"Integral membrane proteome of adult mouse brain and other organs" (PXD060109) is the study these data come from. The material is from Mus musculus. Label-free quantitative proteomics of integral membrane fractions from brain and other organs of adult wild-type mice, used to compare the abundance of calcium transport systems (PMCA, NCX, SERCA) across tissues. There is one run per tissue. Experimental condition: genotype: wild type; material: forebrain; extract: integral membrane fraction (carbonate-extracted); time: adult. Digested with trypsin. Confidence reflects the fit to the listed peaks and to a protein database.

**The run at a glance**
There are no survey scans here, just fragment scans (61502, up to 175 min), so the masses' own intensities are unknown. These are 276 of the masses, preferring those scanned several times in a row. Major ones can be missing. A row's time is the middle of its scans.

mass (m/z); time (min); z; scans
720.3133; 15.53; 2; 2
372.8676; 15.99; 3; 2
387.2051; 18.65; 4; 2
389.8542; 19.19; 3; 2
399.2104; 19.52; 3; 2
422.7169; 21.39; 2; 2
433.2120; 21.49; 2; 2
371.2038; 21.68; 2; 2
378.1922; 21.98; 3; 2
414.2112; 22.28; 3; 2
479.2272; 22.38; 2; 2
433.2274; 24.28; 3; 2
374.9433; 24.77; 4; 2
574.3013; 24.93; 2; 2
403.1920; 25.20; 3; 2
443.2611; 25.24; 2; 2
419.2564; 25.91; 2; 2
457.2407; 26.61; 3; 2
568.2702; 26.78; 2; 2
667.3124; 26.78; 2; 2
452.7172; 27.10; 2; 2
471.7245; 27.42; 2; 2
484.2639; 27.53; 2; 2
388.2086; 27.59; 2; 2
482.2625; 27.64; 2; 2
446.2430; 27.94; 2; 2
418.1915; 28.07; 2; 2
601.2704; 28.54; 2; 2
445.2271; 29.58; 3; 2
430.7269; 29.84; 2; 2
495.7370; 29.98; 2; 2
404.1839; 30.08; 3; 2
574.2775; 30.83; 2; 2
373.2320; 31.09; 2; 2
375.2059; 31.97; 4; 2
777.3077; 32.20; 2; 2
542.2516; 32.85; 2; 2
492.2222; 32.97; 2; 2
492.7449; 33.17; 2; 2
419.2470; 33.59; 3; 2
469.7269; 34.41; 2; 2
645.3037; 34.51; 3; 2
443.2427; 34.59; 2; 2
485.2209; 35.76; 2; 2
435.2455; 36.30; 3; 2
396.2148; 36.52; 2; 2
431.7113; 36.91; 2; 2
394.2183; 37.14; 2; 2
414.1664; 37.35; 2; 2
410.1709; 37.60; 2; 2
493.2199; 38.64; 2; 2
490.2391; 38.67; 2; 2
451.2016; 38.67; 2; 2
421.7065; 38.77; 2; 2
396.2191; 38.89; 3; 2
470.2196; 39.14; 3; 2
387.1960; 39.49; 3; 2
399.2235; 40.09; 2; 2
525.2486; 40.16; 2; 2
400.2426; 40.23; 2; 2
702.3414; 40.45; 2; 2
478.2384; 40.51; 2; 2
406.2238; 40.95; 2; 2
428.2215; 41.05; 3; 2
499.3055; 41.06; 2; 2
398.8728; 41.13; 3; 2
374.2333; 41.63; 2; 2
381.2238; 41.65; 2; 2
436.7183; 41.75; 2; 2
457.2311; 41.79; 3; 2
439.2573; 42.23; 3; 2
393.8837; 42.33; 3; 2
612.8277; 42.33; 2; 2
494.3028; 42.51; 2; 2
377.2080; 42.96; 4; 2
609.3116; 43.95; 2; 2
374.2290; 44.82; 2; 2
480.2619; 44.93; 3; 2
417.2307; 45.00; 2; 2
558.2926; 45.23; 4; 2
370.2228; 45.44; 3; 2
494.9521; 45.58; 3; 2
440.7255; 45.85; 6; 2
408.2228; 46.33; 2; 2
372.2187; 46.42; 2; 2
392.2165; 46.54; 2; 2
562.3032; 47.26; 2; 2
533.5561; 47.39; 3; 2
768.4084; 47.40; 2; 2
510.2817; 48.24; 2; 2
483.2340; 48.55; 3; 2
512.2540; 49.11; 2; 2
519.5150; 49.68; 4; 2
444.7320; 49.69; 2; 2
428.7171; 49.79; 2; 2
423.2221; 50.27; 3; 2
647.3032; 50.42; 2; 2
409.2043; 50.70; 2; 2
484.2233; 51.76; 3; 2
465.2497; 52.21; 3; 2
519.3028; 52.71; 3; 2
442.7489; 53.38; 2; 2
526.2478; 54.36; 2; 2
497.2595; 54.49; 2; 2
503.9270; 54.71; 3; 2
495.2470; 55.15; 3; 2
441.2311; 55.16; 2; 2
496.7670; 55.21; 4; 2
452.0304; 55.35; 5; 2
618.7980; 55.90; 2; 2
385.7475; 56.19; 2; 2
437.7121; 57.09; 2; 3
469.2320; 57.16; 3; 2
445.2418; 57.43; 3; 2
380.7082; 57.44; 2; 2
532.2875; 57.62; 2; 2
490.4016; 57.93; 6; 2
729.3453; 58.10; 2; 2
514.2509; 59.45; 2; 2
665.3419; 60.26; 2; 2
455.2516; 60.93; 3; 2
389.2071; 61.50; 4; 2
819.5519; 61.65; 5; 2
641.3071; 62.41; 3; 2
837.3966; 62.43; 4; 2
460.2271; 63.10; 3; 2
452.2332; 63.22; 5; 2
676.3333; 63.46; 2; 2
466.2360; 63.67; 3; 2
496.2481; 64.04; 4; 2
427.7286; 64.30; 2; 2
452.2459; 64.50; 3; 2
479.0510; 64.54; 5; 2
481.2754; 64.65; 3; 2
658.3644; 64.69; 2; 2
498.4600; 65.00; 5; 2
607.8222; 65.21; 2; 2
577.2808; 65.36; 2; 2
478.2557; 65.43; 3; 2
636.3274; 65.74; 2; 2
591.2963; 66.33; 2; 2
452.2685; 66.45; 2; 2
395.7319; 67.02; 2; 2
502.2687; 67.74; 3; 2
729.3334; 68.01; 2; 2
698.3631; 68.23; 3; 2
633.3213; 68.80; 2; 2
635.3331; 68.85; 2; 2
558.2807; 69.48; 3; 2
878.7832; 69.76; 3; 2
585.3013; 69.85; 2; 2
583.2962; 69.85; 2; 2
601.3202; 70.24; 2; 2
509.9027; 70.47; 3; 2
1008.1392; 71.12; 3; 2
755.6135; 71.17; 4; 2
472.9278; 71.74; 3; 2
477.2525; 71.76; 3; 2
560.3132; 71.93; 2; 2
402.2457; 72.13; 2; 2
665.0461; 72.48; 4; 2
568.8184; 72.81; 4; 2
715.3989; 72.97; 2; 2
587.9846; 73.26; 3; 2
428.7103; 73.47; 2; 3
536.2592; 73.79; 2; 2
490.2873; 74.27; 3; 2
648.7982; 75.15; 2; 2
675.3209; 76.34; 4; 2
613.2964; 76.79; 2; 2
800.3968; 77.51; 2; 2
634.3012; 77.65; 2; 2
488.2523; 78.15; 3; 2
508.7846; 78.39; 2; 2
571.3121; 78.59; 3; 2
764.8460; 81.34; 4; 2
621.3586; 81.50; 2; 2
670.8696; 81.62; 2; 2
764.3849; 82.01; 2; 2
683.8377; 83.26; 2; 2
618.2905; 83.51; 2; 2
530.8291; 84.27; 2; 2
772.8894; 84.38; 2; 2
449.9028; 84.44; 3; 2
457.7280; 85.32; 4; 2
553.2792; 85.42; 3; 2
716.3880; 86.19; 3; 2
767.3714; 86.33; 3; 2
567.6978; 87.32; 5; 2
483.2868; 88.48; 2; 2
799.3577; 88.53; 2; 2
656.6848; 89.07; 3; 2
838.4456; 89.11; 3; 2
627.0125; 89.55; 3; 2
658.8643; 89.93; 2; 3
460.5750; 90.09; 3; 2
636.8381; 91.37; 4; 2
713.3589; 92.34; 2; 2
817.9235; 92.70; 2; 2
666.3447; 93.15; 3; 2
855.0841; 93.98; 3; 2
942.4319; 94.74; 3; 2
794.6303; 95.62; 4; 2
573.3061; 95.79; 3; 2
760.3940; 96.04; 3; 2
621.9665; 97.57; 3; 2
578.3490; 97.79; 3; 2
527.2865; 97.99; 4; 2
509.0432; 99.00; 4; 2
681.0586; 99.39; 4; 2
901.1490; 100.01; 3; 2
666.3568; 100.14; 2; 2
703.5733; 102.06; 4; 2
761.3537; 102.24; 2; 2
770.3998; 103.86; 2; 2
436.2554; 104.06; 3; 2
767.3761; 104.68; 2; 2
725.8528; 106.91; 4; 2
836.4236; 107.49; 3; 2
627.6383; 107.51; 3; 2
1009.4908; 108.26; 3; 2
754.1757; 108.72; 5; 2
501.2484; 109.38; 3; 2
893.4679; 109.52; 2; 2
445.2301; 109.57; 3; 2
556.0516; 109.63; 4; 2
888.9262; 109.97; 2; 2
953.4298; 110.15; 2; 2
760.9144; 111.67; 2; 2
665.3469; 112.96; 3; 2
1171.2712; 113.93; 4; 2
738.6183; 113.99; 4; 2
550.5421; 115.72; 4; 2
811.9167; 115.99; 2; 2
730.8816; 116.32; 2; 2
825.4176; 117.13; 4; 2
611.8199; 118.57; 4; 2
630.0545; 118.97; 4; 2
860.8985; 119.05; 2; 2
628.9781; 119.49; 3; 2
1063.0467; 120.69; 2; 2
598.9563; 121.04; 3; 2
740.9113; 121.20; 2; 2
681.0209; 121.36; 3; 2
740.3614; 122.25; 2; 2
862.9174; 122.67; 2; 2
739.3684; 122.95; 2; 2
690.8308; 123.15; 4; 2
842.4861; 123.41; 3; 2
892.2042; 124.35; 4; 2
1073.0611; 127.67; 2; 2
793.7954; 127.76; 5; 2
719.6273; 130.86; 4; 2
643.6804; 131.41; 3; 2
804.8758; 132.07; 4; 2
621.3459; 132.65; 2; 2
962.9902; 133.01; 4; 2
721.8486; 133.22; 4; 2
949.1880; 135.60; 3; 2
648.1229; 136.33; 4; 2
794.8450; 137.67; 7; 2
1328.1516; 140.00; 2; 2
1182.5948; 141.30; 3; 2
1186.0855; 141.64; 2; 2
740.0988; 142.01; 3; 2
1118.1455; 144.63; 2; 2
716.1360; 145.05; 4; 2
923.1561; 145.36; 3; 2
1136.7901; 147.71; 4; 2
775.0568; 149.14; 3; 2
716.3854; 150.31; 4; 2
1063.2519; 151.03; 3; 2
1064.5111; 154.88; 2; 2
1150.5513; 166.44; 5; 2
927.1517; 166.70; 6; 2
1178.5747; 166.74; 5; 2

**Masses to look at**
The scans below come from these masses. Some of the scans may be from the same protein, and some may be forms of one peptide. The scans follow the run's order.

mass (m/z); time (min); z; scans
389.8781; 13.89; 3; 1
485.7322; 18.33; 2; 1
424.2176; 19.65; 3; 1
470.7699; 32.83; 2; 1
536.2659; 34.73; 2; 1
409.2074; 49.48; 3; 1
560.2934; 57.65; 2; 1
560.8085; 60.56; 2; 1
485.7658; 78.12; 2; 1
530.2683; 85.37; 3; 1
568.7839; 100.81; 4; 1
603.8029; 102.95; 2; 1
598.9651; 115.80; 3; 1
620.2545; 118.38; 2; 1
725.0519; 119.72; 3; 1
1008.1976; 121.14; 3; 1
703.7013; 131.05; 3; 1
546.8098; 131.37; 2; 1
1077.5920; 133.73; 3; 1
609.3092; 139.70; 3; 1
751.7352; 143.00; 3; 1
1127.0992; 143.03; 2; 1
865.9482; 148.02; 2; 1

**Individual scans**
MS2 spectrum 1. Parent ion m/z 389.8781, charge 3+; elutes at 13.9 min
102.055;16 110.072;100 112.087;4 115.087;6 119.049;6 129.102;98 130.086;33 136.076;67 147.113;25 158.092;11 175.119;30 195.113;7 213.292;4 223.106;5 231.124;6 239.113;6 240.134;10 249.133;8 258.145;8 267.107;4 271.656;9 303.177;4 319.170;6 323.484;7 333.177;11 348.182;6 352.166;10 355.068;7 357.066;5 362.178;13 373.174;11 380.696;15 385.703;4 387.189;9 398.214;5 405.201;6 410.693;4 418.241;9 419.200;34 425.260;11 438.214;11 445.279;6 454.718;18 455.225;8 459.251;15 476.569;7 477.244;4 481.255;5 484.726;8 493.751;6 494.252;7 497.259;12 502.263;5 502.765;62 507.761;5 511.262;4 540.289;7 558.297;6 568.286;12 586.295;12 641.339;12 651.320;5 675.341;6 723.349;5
Matches:
  RPSGTSHNALK (0.98)
Protein: RIMS-binding protein 2 (Rimbp2, Q80U40)
Peak identities: 147.113 y1; 445.279 y4; 398.214 b4; 586.295 b6; 723.349 b7; 362.178 b7++; 419.200 b8++; 454.718 b9++; 511.262 b10++; 129.102 y1-H2O; 130.086 y1-NH3; 497.259 y10-H2O++; 481.255 b5-H2O; 568.286 b6-H2O; 410.693 b8-NH3++; 502.263 b10-H2O++; 558.297 a6; 110.072 imm(H); 112.087 imm(R-NH3)

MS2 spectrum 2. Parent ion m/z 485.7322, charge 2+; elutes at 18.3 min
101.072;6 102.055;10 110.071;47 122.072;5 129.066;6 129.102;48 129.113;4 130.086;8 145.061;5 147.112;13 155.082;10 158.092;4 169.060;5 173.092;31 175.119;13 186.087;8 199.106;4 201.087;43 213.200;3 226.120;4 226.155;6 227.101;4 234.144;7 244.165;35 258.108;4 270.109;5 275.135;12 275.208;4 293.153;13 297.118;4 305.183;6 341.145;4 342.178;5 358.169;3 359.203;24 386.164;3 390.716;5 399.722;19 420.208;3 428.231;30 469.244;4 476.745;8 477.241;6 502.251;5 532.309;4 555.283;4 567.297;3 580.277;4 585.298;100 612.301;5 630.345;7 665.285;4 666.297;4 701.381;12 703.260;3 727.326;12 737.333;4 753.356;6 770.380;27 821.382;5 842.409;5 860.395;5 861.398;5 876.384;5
Matches:
  AEGQPEPSR (0.99)
Protein: Receptor-type tyrosine-protein phosphatase-like N (Ptprn, Q60673)
Peak identities: 175.119 y1; 359.203 y3; 585.298 y5; 293.153 y5++; 770.380 y7; 201.087 b2; 258.108 b3; 386.164 b4; 158.092 y1-NH3; 342.178 y3-NH3; 753.356 y7-NH3; 173.092 a2; 358.169 a4; 101.072 imm(Q); 102.055 imm(E); 129.113 imm(R)

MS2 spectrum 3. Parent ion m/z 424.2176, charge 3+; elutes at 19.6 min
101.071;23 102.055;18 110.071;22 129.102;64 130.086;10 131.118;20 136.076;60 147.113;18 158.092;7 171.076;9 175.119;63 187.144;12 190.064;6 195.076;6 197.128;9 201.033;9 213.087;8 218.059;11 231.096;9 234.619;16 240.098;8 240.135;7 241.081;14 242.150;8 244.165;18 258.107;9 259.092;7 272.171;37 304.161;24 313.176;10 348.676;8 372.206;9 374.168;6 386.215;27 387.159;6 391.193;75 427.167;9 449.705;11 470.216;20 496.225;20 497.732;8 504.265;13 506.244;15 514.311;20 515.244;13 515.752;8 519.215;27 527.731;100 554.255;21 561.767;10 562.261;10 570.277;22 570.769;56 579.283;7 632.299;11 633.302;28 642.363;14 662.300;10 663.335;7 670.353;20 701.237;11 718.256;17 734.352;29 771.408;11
Matches:
  LQEEEQKNPR (0.99)
Protein: Vang-like protein 2 (Vangl2, Q91ZD4)
Peak identities: 175.119 y1; 272.171 y2; 386.215 y3; 514.311 y4; 642.363 y5; 771.408 y6; 515.244 y8++; 579.283 y9++; 242.150 b2; 158.092 y1-NH3; 313.176 y5-NH3++; 506.244 y8-H2O++; 570.277 y9-H2O++; 570.769 y9-NH3++; 101.071 imm(Q); 102.055 imm(E)

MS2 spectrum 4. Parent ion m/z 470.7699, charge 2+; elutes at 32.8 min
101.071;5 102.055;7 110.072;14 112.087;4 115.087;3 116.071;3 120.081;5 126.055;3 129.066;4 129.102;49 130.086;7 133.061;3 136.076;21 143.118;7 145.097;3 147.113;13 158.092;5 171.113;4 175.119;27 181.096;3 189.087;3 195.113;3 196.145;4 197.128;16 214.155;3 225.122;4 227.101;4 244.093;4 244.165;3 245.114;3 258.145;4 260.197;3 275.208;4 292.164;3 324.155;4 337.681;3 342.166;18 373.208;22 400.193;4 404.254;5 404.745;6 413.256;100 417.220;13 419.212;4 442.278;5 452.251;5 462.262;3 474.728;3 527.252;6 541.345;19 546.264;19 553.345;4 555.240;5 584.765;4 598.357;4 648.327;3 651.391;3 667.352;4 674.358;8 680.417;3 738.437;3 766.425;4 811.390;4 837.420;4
Matches:
  DQRPGLVR (0.95)
Protein: Receptor-type tyrosine-protein phosphatase-like N (Ptprn, Q60673)
Peak identities: 175.119 y1; 541.345 y5; 413.256 y7++; 244.093 b2; 400.193 b3; 667.352 b6; 766.425 b7; 158.092 y1-NH3; 680.417 y6-NH3; 404.745 y7-NH3++; 101.071 imm(Q); 112.087 imm(R-NH3)

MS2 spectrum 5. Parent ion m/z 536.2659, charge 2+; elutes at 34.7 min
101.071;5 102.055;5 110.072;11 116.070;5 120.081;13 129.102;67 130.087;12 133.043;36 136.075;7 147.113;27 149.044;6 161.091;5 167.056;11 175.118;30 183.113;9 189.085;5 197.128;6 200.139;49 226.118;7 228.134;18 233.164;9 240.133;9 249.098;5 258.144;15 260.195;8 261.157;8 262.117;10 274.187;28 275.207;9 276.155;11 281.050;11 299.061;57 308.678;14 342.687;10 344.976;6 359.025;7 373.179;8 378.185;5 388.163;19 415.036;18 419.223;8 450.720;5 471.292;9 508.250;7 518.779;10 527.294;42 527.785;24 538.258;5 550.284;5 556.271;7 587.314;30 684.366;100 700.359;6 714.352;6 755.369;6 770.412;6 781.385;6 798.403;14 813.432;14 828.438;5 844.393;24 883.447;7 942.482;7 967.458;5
Matches:
  NLC(+57.02)PPASGGAK (0.99)
Protein: Plexin-A2 (Plxna2, P70207)
Peak identities: 147.113 y1; 419.223 y5; 587.314 y7; 684.366 y8; 342.687 y8++; 844.393 y9; 228.134 b2; 388.163 b3; 129.102 y1-H2O; 130.087 y1-NH3; 258.144 y3-NH3; 200.139 a2; 133.043 imm(C(cam))

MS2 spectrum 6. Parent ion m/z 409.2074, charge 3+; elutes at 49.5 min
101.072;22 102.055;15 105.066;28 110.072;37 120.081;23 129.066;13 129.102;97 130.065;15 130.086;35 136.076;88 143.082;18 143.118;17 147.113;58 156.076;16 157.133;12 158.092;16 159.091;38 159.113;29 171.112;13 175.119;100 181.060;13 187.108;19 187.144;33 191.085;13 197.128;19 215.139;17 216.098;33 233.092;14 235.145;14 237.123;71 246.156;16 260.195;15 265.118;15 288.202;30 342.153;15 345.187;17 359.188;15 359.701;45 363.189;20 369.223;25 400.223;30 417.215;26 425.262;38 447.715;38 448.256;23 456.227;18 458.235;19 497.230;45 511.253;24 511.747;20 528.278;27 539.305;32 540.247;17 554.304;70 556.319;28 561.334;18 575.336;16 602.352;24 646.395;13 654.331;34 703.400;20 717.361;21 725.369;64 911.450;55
Matches:
  VSQWADNHLR (0.99)
Protein: Protein C3orf33 homolog (Q8BN57)
Peak identities: 175.119 y1; 288.202 y2; 425.262 y3; 539.305 y4; 654.331 y5; 725.369 y6; 363.189 y6++; 911.450 y7; 456.227 y7++; 187.108 b2; 158.092 y1-NH3; 447.715 y7-NH3++; 511.253 y8-H2O++; 511.747 y8-NH3++; 159.113 a2; 101.072 imm(Q); 110.072 imm(H); 159.091 imm(W)

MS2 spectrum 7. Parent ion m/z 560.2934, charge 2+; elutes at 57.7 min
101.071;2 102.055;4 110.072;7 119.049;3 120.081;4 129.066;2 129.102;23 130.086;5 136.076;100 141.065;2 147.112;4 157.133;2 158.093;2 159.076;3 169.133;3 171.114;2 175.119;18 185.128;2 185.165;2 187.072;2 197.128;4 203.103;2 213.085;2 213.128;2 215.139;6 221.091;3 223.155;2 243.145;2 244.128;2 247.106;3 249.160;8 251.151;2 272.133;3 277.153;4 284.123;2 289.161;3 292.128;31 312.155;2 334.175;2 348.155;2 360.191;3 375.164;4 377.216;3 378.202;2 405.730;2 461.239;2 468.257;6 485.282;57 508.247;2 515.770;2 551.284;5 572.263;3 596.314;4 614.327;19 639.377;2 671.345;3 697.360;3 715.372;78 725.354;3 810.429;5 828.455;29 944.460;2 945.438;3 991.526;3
Matches: no peptide assigned

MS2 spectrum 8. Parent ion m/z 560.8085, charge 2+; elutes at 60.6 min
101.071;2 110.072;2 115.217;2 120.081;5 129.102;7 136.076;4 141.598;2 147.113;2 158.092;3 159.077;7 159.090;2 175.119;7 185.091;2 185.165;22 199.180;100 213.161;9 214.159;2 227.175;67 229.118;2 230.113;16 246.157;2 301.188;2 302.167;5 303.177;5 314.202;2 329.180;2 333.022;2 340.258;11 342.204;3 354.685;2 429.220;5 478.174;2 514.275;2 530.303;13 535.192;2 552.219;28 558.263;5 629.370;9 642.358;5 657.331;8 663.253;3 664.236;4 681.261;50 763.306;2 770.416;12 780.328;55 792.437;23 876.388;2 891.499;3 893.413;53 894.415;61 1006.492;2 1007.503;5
Matches:
  TGAVYVGAINR (0.90)
Protein: Plexin-A2 (Plxna2, P70207)
Peak identities: 175.119 y1; 530.303 y5; 629.370 y6; 792.437 y7; 891.499 y8; 159.077 b2; 230.113 b3; 329.180 b4; 158.092 y1-NH3; 301.188 a4; 136.076 imm(Y)

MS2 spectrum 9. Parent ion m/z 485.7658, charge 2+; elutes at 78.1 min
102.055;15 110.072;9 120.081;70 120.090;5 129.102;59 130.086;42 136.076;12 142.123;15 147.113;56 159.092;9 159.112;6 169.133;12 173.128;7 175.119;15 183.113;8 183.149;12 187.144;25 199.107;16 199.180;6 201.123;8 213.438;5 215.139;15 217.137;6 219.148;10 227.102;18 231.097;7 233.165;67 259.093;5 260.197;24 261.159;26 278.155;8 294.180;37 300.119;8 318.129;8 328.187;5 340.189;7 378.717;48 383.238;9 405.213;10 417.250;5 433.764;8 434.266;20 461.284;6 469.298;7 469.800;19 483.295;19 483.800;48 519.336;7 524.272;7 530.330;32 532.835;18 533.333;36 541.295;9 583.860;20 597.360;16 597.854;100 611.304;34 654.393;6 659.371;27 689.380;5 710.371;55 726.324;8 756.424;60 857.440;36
Matches:
  IFVSTEFK (0.99)
Protein: Plexin-A2 (Plxna2, P70207)
Peak identities: 147.113 y1; 294.180 y2; 524.272 y4; 611.304 y5; 710.371 y6; 857.440 y7; 261.159 b2; 129.102 y1-H2O; 130.086 y1-NH3; 405.213 y3-H2O; 233.165 a2; 300.119 internal STE-H2O; 318.129 internal STE; 102.055 imm(E); 120.081 imm(F)

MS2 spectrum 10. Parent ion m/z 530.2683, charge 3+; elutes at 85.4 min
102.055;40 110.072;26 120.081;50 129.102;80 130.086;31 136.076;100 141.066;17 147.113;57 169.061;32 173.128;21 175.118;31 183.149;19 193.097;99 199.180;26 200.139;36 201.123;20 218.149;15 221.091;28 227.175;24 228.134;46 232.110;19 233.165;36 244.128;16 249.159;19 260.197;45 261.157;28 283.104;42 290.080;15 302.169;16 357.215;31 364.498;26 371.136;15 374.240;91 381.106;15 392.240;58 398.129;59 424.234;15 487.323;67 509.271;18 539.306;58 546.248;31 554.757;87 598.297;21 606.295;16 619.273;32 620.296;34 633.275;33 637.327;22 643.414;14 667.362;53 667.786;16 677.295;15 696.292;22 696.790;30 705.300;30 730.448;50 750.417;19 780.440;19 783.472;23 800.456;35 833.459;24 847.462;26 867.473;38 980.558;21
Matches:
  GYEC(+57.02)VLSIQGAVHR (0.95)
Protein: Plexin-A2 (Plxna2, P70207)
Peak identities: 175.118 y1; 539.306 y5; 667.362 y6; 780.440 y7; 867.473 y8; 980.558 y9; 221.091 b2; 193.097 a2; 228.134 internal GAV; 102.055 imm(E); 110.072 imm(H); 136.076 imm(Y)

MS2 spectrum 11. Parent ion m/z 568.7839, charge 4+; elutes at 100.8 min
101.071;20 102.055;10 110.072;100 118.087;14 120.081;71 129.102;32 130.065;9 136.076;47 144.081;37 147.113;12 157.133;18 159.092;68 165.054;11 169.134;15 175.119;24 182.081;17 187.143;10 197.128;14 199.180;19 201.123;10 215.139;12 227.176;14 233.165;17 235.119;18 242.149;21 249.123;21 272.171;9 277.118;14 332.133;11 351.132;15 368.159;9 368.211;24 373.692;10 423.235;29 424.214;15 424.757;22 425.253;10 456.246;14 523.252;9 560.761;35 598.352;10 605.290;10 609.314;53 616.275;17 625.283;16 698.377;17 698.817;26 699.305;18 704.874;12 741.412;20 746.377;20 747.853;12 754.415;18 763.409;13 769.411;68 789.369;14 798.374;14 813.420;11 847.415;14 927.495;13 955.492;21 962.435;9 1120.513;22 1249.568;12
Matches:
  HPDKTALIFEGTDTHWTFR (0.99)
Protein: Long-chain fatty acid transport protein 4 (Slc27a4, Q91VE0)
Peak identities: 175.119 y1; 423.235 y3; 609.314 y4; 746.377 y5; 373.692 y5++; 847.415 y6; 424.214 y6++; 1120.513 y9; 560.761 y9++; 1249.568 y10; 625.283 y10++; 698.817 y11++; 235.119 b2; 763.409 b7; 523.252 y8-H2O++; 616.275 y10-H2O++; 332.133 b3-H2O; 199.180 internal LI-CO; 227.176 internal LI; 249.123 internal TF; 277.118 internal FE; 102.055 imm(E); 110.072 imm(H); 120.081 imm(F); 159.092 imm(W)

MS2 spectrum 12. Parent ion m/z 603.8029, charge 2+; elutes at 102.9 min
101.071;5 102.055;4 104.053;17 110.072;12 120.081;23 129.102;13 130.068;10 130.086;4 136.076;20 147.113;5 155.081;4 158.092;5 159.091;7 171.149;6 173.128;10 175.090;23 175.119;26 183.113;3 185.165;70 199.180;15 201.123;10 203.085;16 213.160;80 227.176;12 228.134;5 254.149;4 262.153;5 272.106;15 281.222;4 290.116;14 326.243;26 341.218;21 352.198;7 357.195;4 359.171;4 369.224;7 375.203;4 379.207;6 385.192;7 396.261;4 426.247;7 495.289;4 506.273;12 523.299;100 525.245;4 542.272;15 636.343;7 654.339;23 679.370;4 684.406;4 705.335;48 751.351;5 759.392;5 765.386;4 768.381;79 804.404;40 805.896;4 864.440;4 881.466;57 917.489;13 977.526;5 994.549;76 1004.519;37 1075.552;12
Matches:
  MASLVYYGFR (0.99)
Protein: Long-chain fatty acid transport protein 4 (Slc27a4, Q91VE0)
Peak identities: 175.119 y1; 379.207 y3; 542.272 y4; 705.335 y5; 804.404 y6; 917.489 y7; 1004.519 y8; 1075.552 y9; 203.085 b2; 290.116 b3; 158.092 y1-NH3; 525.245 y4-NH3; 272.106 b3-H2O; 385.192 b4-H2O; 175.090 a2; 104.053 imm(M); 120.081 imm(F); 136.076 imm(Y)
Probable second peptide in the scan: LVLLNMPGPPR [z=2] - 213.160 b2; 326.243 b3; 369.224 y3; 426.247 y4; 523.299 y5; 654.339 y6; 684.406 b6; 768.381 y7; 881.466 y8; 994.549 y9

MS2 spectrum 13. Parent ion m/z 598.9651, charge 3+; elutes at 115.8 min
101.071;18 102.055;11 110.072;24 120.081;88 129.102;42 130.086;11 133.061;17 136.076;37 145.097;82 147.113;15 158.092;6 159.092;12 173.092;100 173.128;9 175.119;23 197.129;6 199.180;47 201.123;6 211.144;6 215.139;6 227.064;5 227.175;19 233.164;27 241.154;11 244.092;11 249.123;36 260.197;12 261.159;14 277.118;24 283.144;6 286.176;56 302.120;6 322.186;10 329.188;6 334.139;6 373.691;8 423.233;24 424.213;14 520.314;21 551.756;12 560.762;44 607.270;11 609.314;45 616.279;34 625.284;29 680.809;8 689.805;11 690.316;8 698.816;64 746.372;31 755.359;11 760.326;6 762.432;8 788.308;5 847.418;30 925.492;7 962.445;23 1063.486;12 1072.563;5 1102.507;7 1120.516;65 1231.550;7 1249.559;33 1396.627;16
Compared with scan 11, the neutral mass is about 477.23 Da lighter. The peaks in common include that scan's y5++, y6, y6++, y9, y9++, y10, y10++ and y11++. Moved by the same mass: that scan's b7 to 286.176 (b3 here).
Matches:
  TALIFEGTDTHWTFR (0.99)
Protein: Long-chain fatty acid transport protein 4 (Slc27a4, Q91VE0)
Peak identities: 175.119 y1; 322.186 y2; 423.233 y3; 609.314 y4; 746.372 y5; 373.691 y5++; 847.418 y6; 424.213 y6++; 962.445 y7; 1063.486 y8; 1120.516 y9; 560.762 y9++; 1249.559 y10; 625.284 y10++; 1396.627 y11; 698.816 y11++; 755.359 y12++; 173.092 b2; 286.176 b3; 158.092 y1-NH3; 1102.507 y9-H2O; 551.756 y9-H2O++; 1231.550 y10-H2O; 616.279 y10-H2O++; 689.805 y11-H2O++; 145.097 a2; 199.180 internal LI-CO; 227.175 internal LI; 233.164 internal IF-CO; 249.123 internal TF; 261.159 internal IF; 277.118 internal FE; 334.139 internal FEG; 102.055 imm(E); 110.072 imm(H); 120.081 imm(F); 159.092 imm(W)

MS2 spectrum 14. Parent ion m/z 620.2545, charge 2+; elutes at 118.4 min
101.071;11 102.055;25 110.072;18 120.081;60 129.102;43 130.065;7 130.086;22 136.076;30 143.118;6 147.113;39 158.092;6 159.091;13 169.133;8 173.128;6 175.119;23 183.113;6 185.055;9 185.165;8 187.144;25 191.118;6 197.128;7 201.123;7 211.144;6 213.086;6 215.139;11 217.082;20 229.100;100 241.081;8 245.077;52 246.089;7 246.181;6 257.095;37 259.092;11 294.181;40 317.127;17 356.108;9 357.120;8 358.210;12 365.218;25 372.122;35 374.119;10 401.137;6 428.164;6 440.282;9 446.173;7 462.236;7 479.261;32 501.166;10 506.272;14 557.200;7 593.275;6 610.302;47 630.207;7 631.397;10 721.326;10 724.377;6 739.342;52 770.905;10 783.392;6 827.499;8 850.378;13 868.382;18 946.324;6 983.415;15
Matches:
  C(+39.99)LDEEMNAFK (0.75)
Protein: Septin-6 (Septin6, Q9R1T4), if the peptide is right
Peak identities: 147.113 y1; 294.181 y2; 365.218 y3; 479.261 y4; 610.302 y5; 739.342 y6; 868.382 y7; 983.415 y8; 257.095 b2; 372.122 b3; 501.166 b4; 630.207 b5; 946.324 b8; 129.102 y1-H2O; 130.086 y1-NH3; 462.236 y4-NH3; 593.275 y5-NH3; 721.326 y6-H2O; 850.378 y7-H2O; 229.100 a2; 217.082 internal DE-CO; 241.081 internal EE-H2O; 245.077 internal DE; 246.089 internal MN; 259.092 internal EE; 317.127 internal MNA; 356.108 internal DEE-H2O; 374.119 internal DEE; 446.173 internal EMNA; 102.055 imm(E); 120.081 imm(F)

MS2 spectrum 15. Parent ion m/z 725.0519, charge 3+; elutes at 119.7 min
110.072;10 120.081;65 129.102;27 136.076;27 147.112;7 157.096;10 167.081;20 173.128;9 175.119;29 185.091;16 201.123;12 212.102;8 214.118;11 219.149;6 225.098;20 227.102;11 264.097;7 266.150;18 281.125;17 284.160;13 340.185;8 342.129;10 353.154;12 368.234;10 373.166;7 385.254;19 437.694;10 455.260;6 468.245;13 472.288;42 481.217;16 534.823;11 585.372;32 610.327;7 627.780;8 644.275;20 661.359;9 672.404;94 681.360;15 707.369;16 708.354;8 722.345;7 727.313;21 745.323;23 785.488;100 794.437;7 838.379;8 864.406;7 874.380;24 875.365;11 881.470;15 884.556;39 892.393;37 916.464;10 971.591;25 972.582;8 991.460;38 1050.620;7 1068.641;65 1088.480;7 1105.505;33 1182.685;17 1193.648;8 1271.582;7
Matches:
  SHQQYTFVNPSVLSLSPIR (0.99)
Protein: Plexin-A2 (Plxna2, P70207)
Peak identities: 175.119 y1; 385.254 y3; 472.288 y4; 585.372 y5; 672.404 y6; 785.488 y7; 884.556 y8; 971.591 y9; 1068.641 y10; 534.823 y10++; 1182.685 y11; 225.098 b2; 353.154 b3; 481.217 b4; 644.275 b5; 745.323 b6; 373.166 b6++; 892.393 b7; 991.460 b8; 1105.505 b9; 455.260 y4-NH3; 727.313 b6-H2O; 874.380 b7-H2O; 875.365 b7-NH3; 437.694 b7-H2O++; 1088.480 b9-NH3; 1271.582 b11-H2O; 157.096 internal PS-CO; 167.081 internal PS-H2O; 173.128 internal LS-CO; 185.091 internal PS; 201.123 internal LS; 212.102 internal NP; 214.118 internal VN; 266.150 internal PSV-H2O; 284.160 internal PSV; 110.072 imm(H); 120.081 imm(F); 136.076 imm(Y)

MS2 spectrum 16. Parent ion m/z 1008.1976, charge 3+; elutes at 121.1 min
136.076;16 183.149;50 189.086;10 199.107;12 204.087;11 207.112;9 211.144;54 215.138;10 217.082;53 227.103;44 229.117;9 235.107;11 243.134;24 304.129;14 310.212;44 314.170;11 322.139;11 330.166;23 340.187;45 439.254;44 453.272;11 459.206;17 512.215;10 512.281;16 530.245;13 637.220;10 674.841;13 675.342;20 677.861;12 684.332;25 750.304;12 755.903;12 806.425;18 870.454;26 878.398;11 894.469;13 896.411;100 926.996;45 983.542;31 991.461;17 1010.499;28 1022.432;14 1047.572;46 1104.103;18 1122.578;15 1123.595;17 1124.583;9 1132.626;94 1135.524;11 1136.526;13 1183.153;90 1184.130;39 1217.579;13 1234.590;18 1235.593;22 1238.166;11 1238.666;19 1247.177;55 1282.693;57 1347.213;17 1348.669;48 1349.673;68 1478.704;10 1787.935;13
Matches:
  SELEAQTGLQILQTGVGQREEAAEVLPR (0.99)
Protein: Receptor-type tyrosine-protein phosphatase-like N (Ptprn, Q60673)
Peak identities: 677.861 y12++; 755.903 y14++; 806.425 y15++; 870.454 y16++; 926.996 y17++; 983.542 y18++; 1047.572 y19++; 1104.103 y20++; 1132.626 y21++; 1183.153 y22++; 1247.177 y23++; 1282.693 y24++; 1347.213 y25++; 217.082 b2; 330.166 b3; 459.206 b4; 530.245 b5; 1238.166 y23-H2O++; 1238.666 y23-NH3++; 189.086 a2; 183.149 internal LP-CO; 211.144 internal LP; 215.138 internal EL-CO; 229.117 internal EV; 243.134 internal EL; 310.212 internal VLP; 314.170 internal LEA; 439.254 internal EVLP
Probable second peptide in the scan: YASIC(+57.02)QQNGIVPIVEPEILPDGDHDLK [z=3] - 235.107 b2; 322.139 b3; 512.281 y4; 684.332 y6; 896.411 y8; 1022.432 b9; 1122.578 y10; 1135.524 b10; 1234.590 b11; 1348.669 y12

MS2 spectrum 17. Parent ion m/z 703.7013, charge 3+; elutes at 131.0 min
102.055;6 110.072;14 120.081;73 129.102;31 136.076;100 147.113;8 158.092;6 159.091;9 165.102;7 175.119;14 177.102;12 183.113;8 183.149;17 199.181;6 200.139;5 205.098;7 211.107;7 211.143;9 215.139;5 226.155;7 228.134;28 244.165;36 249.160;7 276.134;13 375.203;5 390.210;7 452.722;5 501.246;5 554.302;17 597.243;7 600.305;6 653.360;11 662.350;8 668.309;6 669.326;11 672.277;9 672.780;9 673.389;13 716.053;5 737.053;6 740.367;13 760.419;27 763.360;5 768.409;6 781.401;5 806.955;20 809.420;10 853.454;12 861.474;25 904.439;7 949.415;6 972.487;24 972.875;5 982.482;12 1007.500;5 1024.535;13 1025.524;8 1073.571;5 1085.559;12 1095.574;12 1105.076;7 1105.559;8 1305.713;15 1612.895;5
Matches:
  GFTDKLFYIYTSGTTGLPK (0.99)
Protein: Long-chain fatty acid transport protein 4 (Slc27a4, Q91VE0)
Peak identities: 147.113 y1; 244.165 y2; 673.389 y7; 760.419 y8; 861.474 y9; 1024.535 y10; 205.098 b2; 662.350 b6; 809.420 b7; 972.487 b8; 1085.559 b9; 129.102 y1-H2O; 226.155 y2-H2O; 249.160 y5-H2O++; 1007.500 y10-NH3; 177.102 a2; 183.149 internal LP-CO; 211.143 internal LP; 120.081 imm(F); 136.076 imm(Y)
Probable second peptide in the scan: LNFQTPGM(+15.99)ASHPPIPILELADHIER [z=4] - 175.119 y1; 228.134 b2; 375.203 b3; 554.302 y4; 740.367 y6; 853.454 y7; 1095.574 y9; 1305.713 y11

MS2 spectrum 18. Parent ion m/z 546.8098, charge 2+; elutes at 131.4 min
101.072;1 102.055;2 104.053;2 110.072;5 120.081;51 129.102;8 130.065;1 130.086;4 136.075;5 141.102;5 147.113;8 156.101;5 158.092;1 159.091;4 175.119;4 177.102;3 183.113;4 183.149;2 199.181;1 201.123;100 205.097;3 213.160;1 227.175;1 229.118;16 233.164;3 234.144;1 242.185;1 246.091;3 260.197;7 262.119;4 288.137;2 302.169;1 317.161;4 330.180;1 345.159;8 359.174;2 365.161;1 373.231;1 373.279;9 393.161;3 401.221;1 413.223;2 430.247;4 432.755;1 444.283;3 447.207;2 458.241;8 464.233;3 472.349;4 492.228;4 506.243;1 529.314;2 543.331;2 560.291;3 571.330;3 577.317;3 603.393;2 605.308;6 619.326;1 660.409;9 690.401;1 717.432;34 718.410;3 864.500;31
Matches:
  DIFGGMVLLK (0.99)
Protein: Long-chain fatty acid transport protein 4 (Slc27a4, Q91VE0)
Peak identities: 147.113 y1; 260.197 y2; 373.279 y3; 472.349 y4; 603.393 y5; 660.409 y6; 717.432 y7; 864.500 y8; 432.755 y8++; 229.118 b2; 129.102 y1-H2O; 130.086 y1-NH3; 242.185 y2-H2O; 201.123 a2; 177.102 internal FG-CO; 199.181 internal LL-CO; 205.097 internal FG; 213.160 internal VL; 227.175 internal LL; 246.091 internal GGM; 262.119 internal FGG; 288.137 internal GMV; 345.159 internal GGMV; 393.161 internal FGGM; 401.221 internal GMVL; 104.053 imm(M); 120.081 imm(F)

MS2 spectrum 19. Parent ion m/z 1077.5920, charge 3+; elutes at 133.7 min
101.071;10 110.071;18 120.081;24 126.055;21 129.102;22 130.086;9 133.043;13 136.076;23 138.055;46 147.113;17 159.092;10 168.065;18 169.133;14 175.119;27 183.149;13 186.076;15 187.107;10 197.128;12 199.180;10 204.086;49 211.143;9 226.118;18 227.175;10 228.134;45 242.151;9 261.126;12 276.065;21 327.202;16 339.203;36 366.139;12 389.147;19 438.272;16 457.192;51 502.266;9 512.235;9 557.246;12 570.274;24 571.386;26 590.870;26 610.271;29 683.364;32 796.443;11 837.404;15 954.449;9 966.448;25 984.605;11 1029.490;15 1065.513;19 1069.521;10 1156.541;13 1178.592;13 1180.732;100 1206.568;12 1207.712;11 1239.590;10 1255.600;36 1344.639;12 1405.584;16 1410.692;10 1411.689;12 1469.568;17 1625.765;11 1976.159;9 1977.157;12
Matches:
  INVSEDC(+57.02)PQLVPTEEILIPVGEVKPITLK (0.90)
Protein: Plexin-A2 (Plxna2, P70207)
Peak identities: 147.113 y1; 571.386 y5; 984.605 y9; 1180.732 y11; 590.870 y11++; 1976.159 y18; 228.134 b2; 327.202 b3; 1156.541 b10; 1255.600 b11; 129.102 y1-H2O; 130.086 y1-NH3; 339.203 internal PQL; 438.272 internal PQLV; 457.192 internal PTEE; 570.274 internal PTEEI; 683.364 internal PTEEIL; 101.071 imm(Q); 133.043 imm(C(cam)); 1977.157 y18 M+1

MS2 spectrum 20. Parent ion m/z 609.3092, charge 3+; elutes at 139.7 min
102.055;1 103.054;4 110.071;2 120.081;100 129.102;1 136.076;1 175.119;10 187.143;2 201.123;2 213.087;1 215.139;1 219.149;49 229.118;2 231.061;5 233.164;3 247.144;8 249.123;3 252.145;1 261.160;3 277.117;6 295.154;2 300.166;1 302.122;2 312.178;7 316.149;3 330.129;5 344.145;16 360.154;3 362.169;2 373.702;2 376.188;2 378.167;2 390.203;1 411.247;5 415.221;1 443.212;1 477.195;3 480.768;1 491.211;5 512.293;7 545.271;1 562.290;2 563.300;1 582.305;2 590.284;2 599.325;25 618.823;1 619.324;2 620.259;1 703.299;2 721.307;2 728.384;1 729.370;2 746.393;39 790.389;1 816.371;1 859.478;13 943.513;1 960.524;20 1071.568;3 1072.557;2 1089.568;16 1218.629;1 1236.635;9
Matches:
  FVDDLFETLFSTVHR (0.99)
Protein: Plexin-A2 (Plxna2, P70207)
Peak identities: 175.119 y1; 312.178 y2; 411.247 y3; 512.293 y4; 599.325 y5; 300.166 y5++; 746.393 y6; 373.702 y6++; 859.478 y7; 960.524 y8; 480.768 y8++; 1089.568 y9; 1236.635 y10; 618.823 y10++; 790.389 y13++; 247.144 b2; 362.169 b3; 477.195 b4; 590.284 b5; 295.154 y2-NH3; 728.384 y6-H2O; 729.370 y6-NH3; 1218.629 y10-H2O; 219.149 a2; 562.290 a5; 187.143 internal TL-CO; 201.123 internal TV; 215.139 internal TL; 229.118 internal DL; 231.061 internal DD; 233.164 internal LF-CO; 249.123 internal FE-CO; 261.160 internal LF; 277.117 internal FE; 330.129 internal VDD; 344.145 internal DDL; 360.154 internal FET-H2O; 376.188 internal DLF; 378.167 internal FET; 390.203 internal LFE; 443.212 internal VDDL; 491.211 internal DDLF; 102.055 imm(E); 110.071 imm(H); 120.081 imm(F); 619.324 y10++ M+1

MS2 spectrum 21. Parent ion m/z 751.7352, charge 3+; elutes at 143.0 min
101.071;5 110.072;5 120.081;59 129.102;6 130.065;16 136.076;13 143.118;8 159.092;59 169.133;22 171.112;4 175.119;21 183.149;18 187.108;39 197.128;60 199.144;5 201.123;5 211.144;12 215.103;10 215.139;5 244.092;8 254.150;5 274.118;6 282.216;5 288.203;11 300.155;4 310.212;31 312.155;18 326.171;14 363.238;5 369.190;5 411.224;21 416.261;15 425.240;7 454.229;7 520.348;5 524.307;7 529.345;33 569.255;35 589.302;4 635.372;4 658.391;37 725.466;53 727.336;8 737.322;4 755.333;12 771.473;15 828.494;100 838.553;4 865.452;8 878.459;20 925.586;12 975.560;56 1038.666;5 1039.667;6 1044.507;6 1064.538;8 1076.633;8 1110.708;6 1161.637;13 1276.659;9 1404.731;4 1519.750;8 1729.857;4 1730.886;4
Matches:
  DVPVIPLDQDWFGLELQLR (0.99)
Protein: Plexin-A2 (Plxna2, P70207)
Peak identities: 175.119 y1; 288.203 y2; 416.261 y3; 529.345 y4; 658.391 y5; 771.473 y6; 828.494 y7; 975.560 y8; 1161.637 y9; 1276.659 y10; 1404.731 y11; 1519.750 y12; 865.452 y14++; 215.103 b2; 312.155 b3; 411.224 b4; 524.307 b5; 187.108 a2; 143.118 internal GL-CO; 169.133 internal VP-CO; 171.112 internal GL; 183.149 internal IP-CO; 197.128 internal VP; 211.144 internal IP; 244.092 internal DQ; 300.155 internal GLE; 310.212 internal PVI; 326.171 internal PLD; 454.229 internal PLDQ; 520.348 internal PVIPL; 569.255 internal PLDQD; 635.372 internal PVIPLD; 755.333 internal PLDQDW; 101.071 imm(Q); 120.081 imm(F); 159.092 imm(W)
Probable second peptide in the scan: WSLVTLDDNVALSIPLNLIR [z=3] - 274.118 b2; 725.466 y6; 838.553 y7; 925.586 y8; 1038.666 y9

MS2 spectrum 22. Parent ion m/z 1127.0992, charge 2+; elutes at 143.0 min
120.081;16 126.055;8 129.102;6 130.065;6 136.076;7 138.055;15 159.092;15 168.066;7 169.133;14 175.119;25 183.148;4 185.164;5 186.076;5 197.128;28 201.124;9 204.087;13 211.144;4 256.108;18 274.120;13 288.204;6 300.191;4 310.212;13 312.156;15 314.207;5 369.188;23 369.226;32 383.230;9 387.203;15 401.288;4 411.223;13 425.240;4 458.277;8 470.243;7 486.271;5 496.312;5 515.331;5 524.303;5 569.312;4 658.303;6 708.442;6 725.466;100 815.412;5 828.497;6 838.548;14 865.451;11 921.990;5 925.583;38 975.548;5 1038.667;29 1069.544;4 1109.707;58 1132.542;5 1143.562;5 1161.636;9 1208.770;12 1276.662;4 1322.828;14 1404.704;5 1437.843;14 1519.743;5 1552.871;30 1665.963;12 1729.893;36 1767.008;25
Same neutral mass as scan 21, in a different charge state and at about the same time. Shared peaks include that scan's y2, y7, y8, y9, y10, y11, y12 and y14++.
Matches:
  DVPVIPLDQDWFGLELQLR (0.98)
Protein: Plexin-A2 (Plxna2, P70207)
Peak identities: 175.119 y1; 288.204 y2; 828.497 y7; 975.548 y8; 1161.636 y9; 1276.662 y10; 1404.704 y11; 1519.743 y12; 1729.893 y14; 865.451 y14++; 921.990 y15++; 312.156 b3; 411.223 b4; 524.303 b5; 383.230 a4; 496.312 a5; 310.212 internal PVI; 120.081 imm(F); 159.092 imm(W)
Probable second peptide in the scan: WSLVTLDDNVALSIPLNLIR [z=2] - 274.120 b2; 387.203 b3; 401.288 y3; 486.271 b4; 515.331 y4; 725.466 y6; 838.548 y7; 925.583 y8; 1038.667 y9; 1109.707 y10; 1143.562 b10; 1208.770 y11; 1437.843 y13; 1552.871 y14; 1767.008 y16

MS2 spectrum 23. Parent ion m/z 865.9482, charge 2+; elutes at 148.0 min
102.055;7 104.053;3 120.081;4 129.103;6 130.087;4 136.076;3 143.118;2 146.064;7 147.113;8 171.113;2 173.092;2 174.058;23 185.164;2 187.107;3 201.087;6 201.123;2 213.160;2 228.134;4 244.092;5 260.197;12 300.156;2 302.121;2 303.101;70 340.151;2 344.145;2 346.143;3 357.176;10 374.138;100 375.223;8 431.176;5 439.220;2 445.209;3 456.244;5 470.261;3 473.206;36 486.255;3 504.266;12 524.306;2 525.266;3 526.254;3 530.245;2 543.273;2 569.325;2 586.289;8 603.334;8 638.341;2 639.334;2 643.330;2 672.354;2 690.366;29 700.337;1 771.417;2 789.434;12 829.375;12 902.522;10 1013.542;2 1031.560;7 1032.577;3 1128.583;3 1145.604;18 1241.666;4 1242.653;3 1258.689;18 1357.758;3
Matches:
  (+42.01)-MEAVLNELVSVEDLK (0.99)
Protein: Mitochondrial fission 1 protein (Fis1, Q9CQ92)
Peak identities: 147.113 y1; 260.197 y2; 375.223 y3; 504.266 y4; 603.334 y5; 690.366 y6; 789.434 y7; 902.522 y8; 1031.560 y9; 1145.604 y10; 1258.689 y11; 1357.758 y12; 174.058 b1; 303.101 b2; 374.138 b3; 473.206 b4; 586.289 b5; 700.337 b6; 829.375 b7; 129.103 y1-H2O; 130.087 y1-NH3; 486.255 y4-H2O; 672.354 y6-H2O; 771.417 y7-H2O; 1013.542 y9-H2O; 1128.583 y10-NH3; 1241.666 y11-NH3; 146.064 a1; 346.143 a3; 445.209 a4; 143.118 internal AV-CO; 171.113 internal AV; 173.092 internal EA-CO; 185.164 internal VL-CO; 187.107 internal VS; 201.087 internal EA; 213.160 internal VL; 228.134 internal LN; 244.092 internal NE; 300.156 internal EAV; 344.145 internal VED; 357.176 internal LNE; 431.176 internal SVED; 456.244 internal VLNE; 470.261 internal LNEL; 102.055 imm(E); 104.053 imm(M)

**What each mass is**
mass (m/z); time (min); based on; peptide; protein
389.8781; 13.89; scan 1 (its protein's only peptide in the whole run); RPSGTSHNALK; Rimbp2 (rests on one peptide)
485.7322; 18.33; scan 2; AEGQPEPSR; Ptprn
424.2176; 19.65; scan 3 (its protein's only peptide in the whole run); LQEEEQKNPR; Vangl2 (rests on one peptide)
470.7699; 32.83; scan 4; DQRPGLVR; Ptprn
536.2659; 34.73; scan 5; NLC(+57.02)PPASGGAK; Plxna2
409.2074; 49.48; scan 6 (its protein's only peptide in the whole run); VSQWADNHLR; Protein C3orf33 homolog (Q8BN57) (rests on one peptide)
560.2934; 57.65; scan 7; unknown; -
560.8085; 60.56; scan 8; TGAVYVGAINR; Plxna2
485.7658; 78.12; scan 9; IFVSTEFK; Plxna2
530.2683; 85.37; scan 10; GYEC(+57.02)VLSIQGAVHR; Plxna2
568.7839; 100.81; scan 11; HPDKTALIFEGTDTHWTFR; Slc27a4
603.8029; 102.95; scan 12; MASLVYYGFR; Slc27a4
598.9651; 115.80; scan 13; TALIFEGTDTHWTFR; Slc27a4
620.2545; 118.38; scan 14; C(+39.99)LDEEMNAFK (uncertain); Septin6, if the peptide is right
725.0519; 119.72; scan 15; SHQQYTFVNPSVLSLSPIR; Plxna2
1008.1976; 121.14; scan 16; SELEAQTGLQILQTGVGQREEAAEVLPR; Ptprn
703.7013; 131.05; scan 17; GFTDKLFYIYTSGTTGLPK; Slc27a4
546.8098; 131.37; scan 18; DIFGGMVLLK; Slc27a4
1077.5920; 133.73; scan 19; INVSEDC(+57.02)PQLVPTEEILIPVGEVKPITLK; Plxna2
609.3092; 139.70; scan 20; FVDDLFETLFSTVHR; Plxna2
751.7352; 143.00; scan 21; DVPVIPLDQDWFGLELQLR; Plxna2
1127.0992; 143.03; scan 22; DVPVIPLDQDWFGLELQLR; Plxna2
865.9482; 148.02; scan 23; (+42.01)-MEAVLNELVSVEDLK; Fis1

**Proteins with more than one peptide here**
- Scans 2, 4 and 16: 3 peptides of Receptor-type tyrosine-protein phosphatase-like N (Ptprn, Q60673). These scans cover residues 539-566, 645-653 and 947-954 of its 979 residues.
- Scans 5, 8, 9, 10, 15, 19, 20, 21 and 22: 8 peptides of Plexin-A2 (Plxna2, P70207). These scans cover residues 59-69, 620-638, 645-652, 695-723, 736-749, 945-963, 1168-1178 and 1691-1705 of its 1894 residues.
- Scans 11, 12, 13, 17 and 18: 5 peptides of Long-chain fatty acid transport protein 4 (Slc27a4, Q91VE0). These scans cover residues 52-61, 87-105, 236-254 and 266-275 of its 643 residues.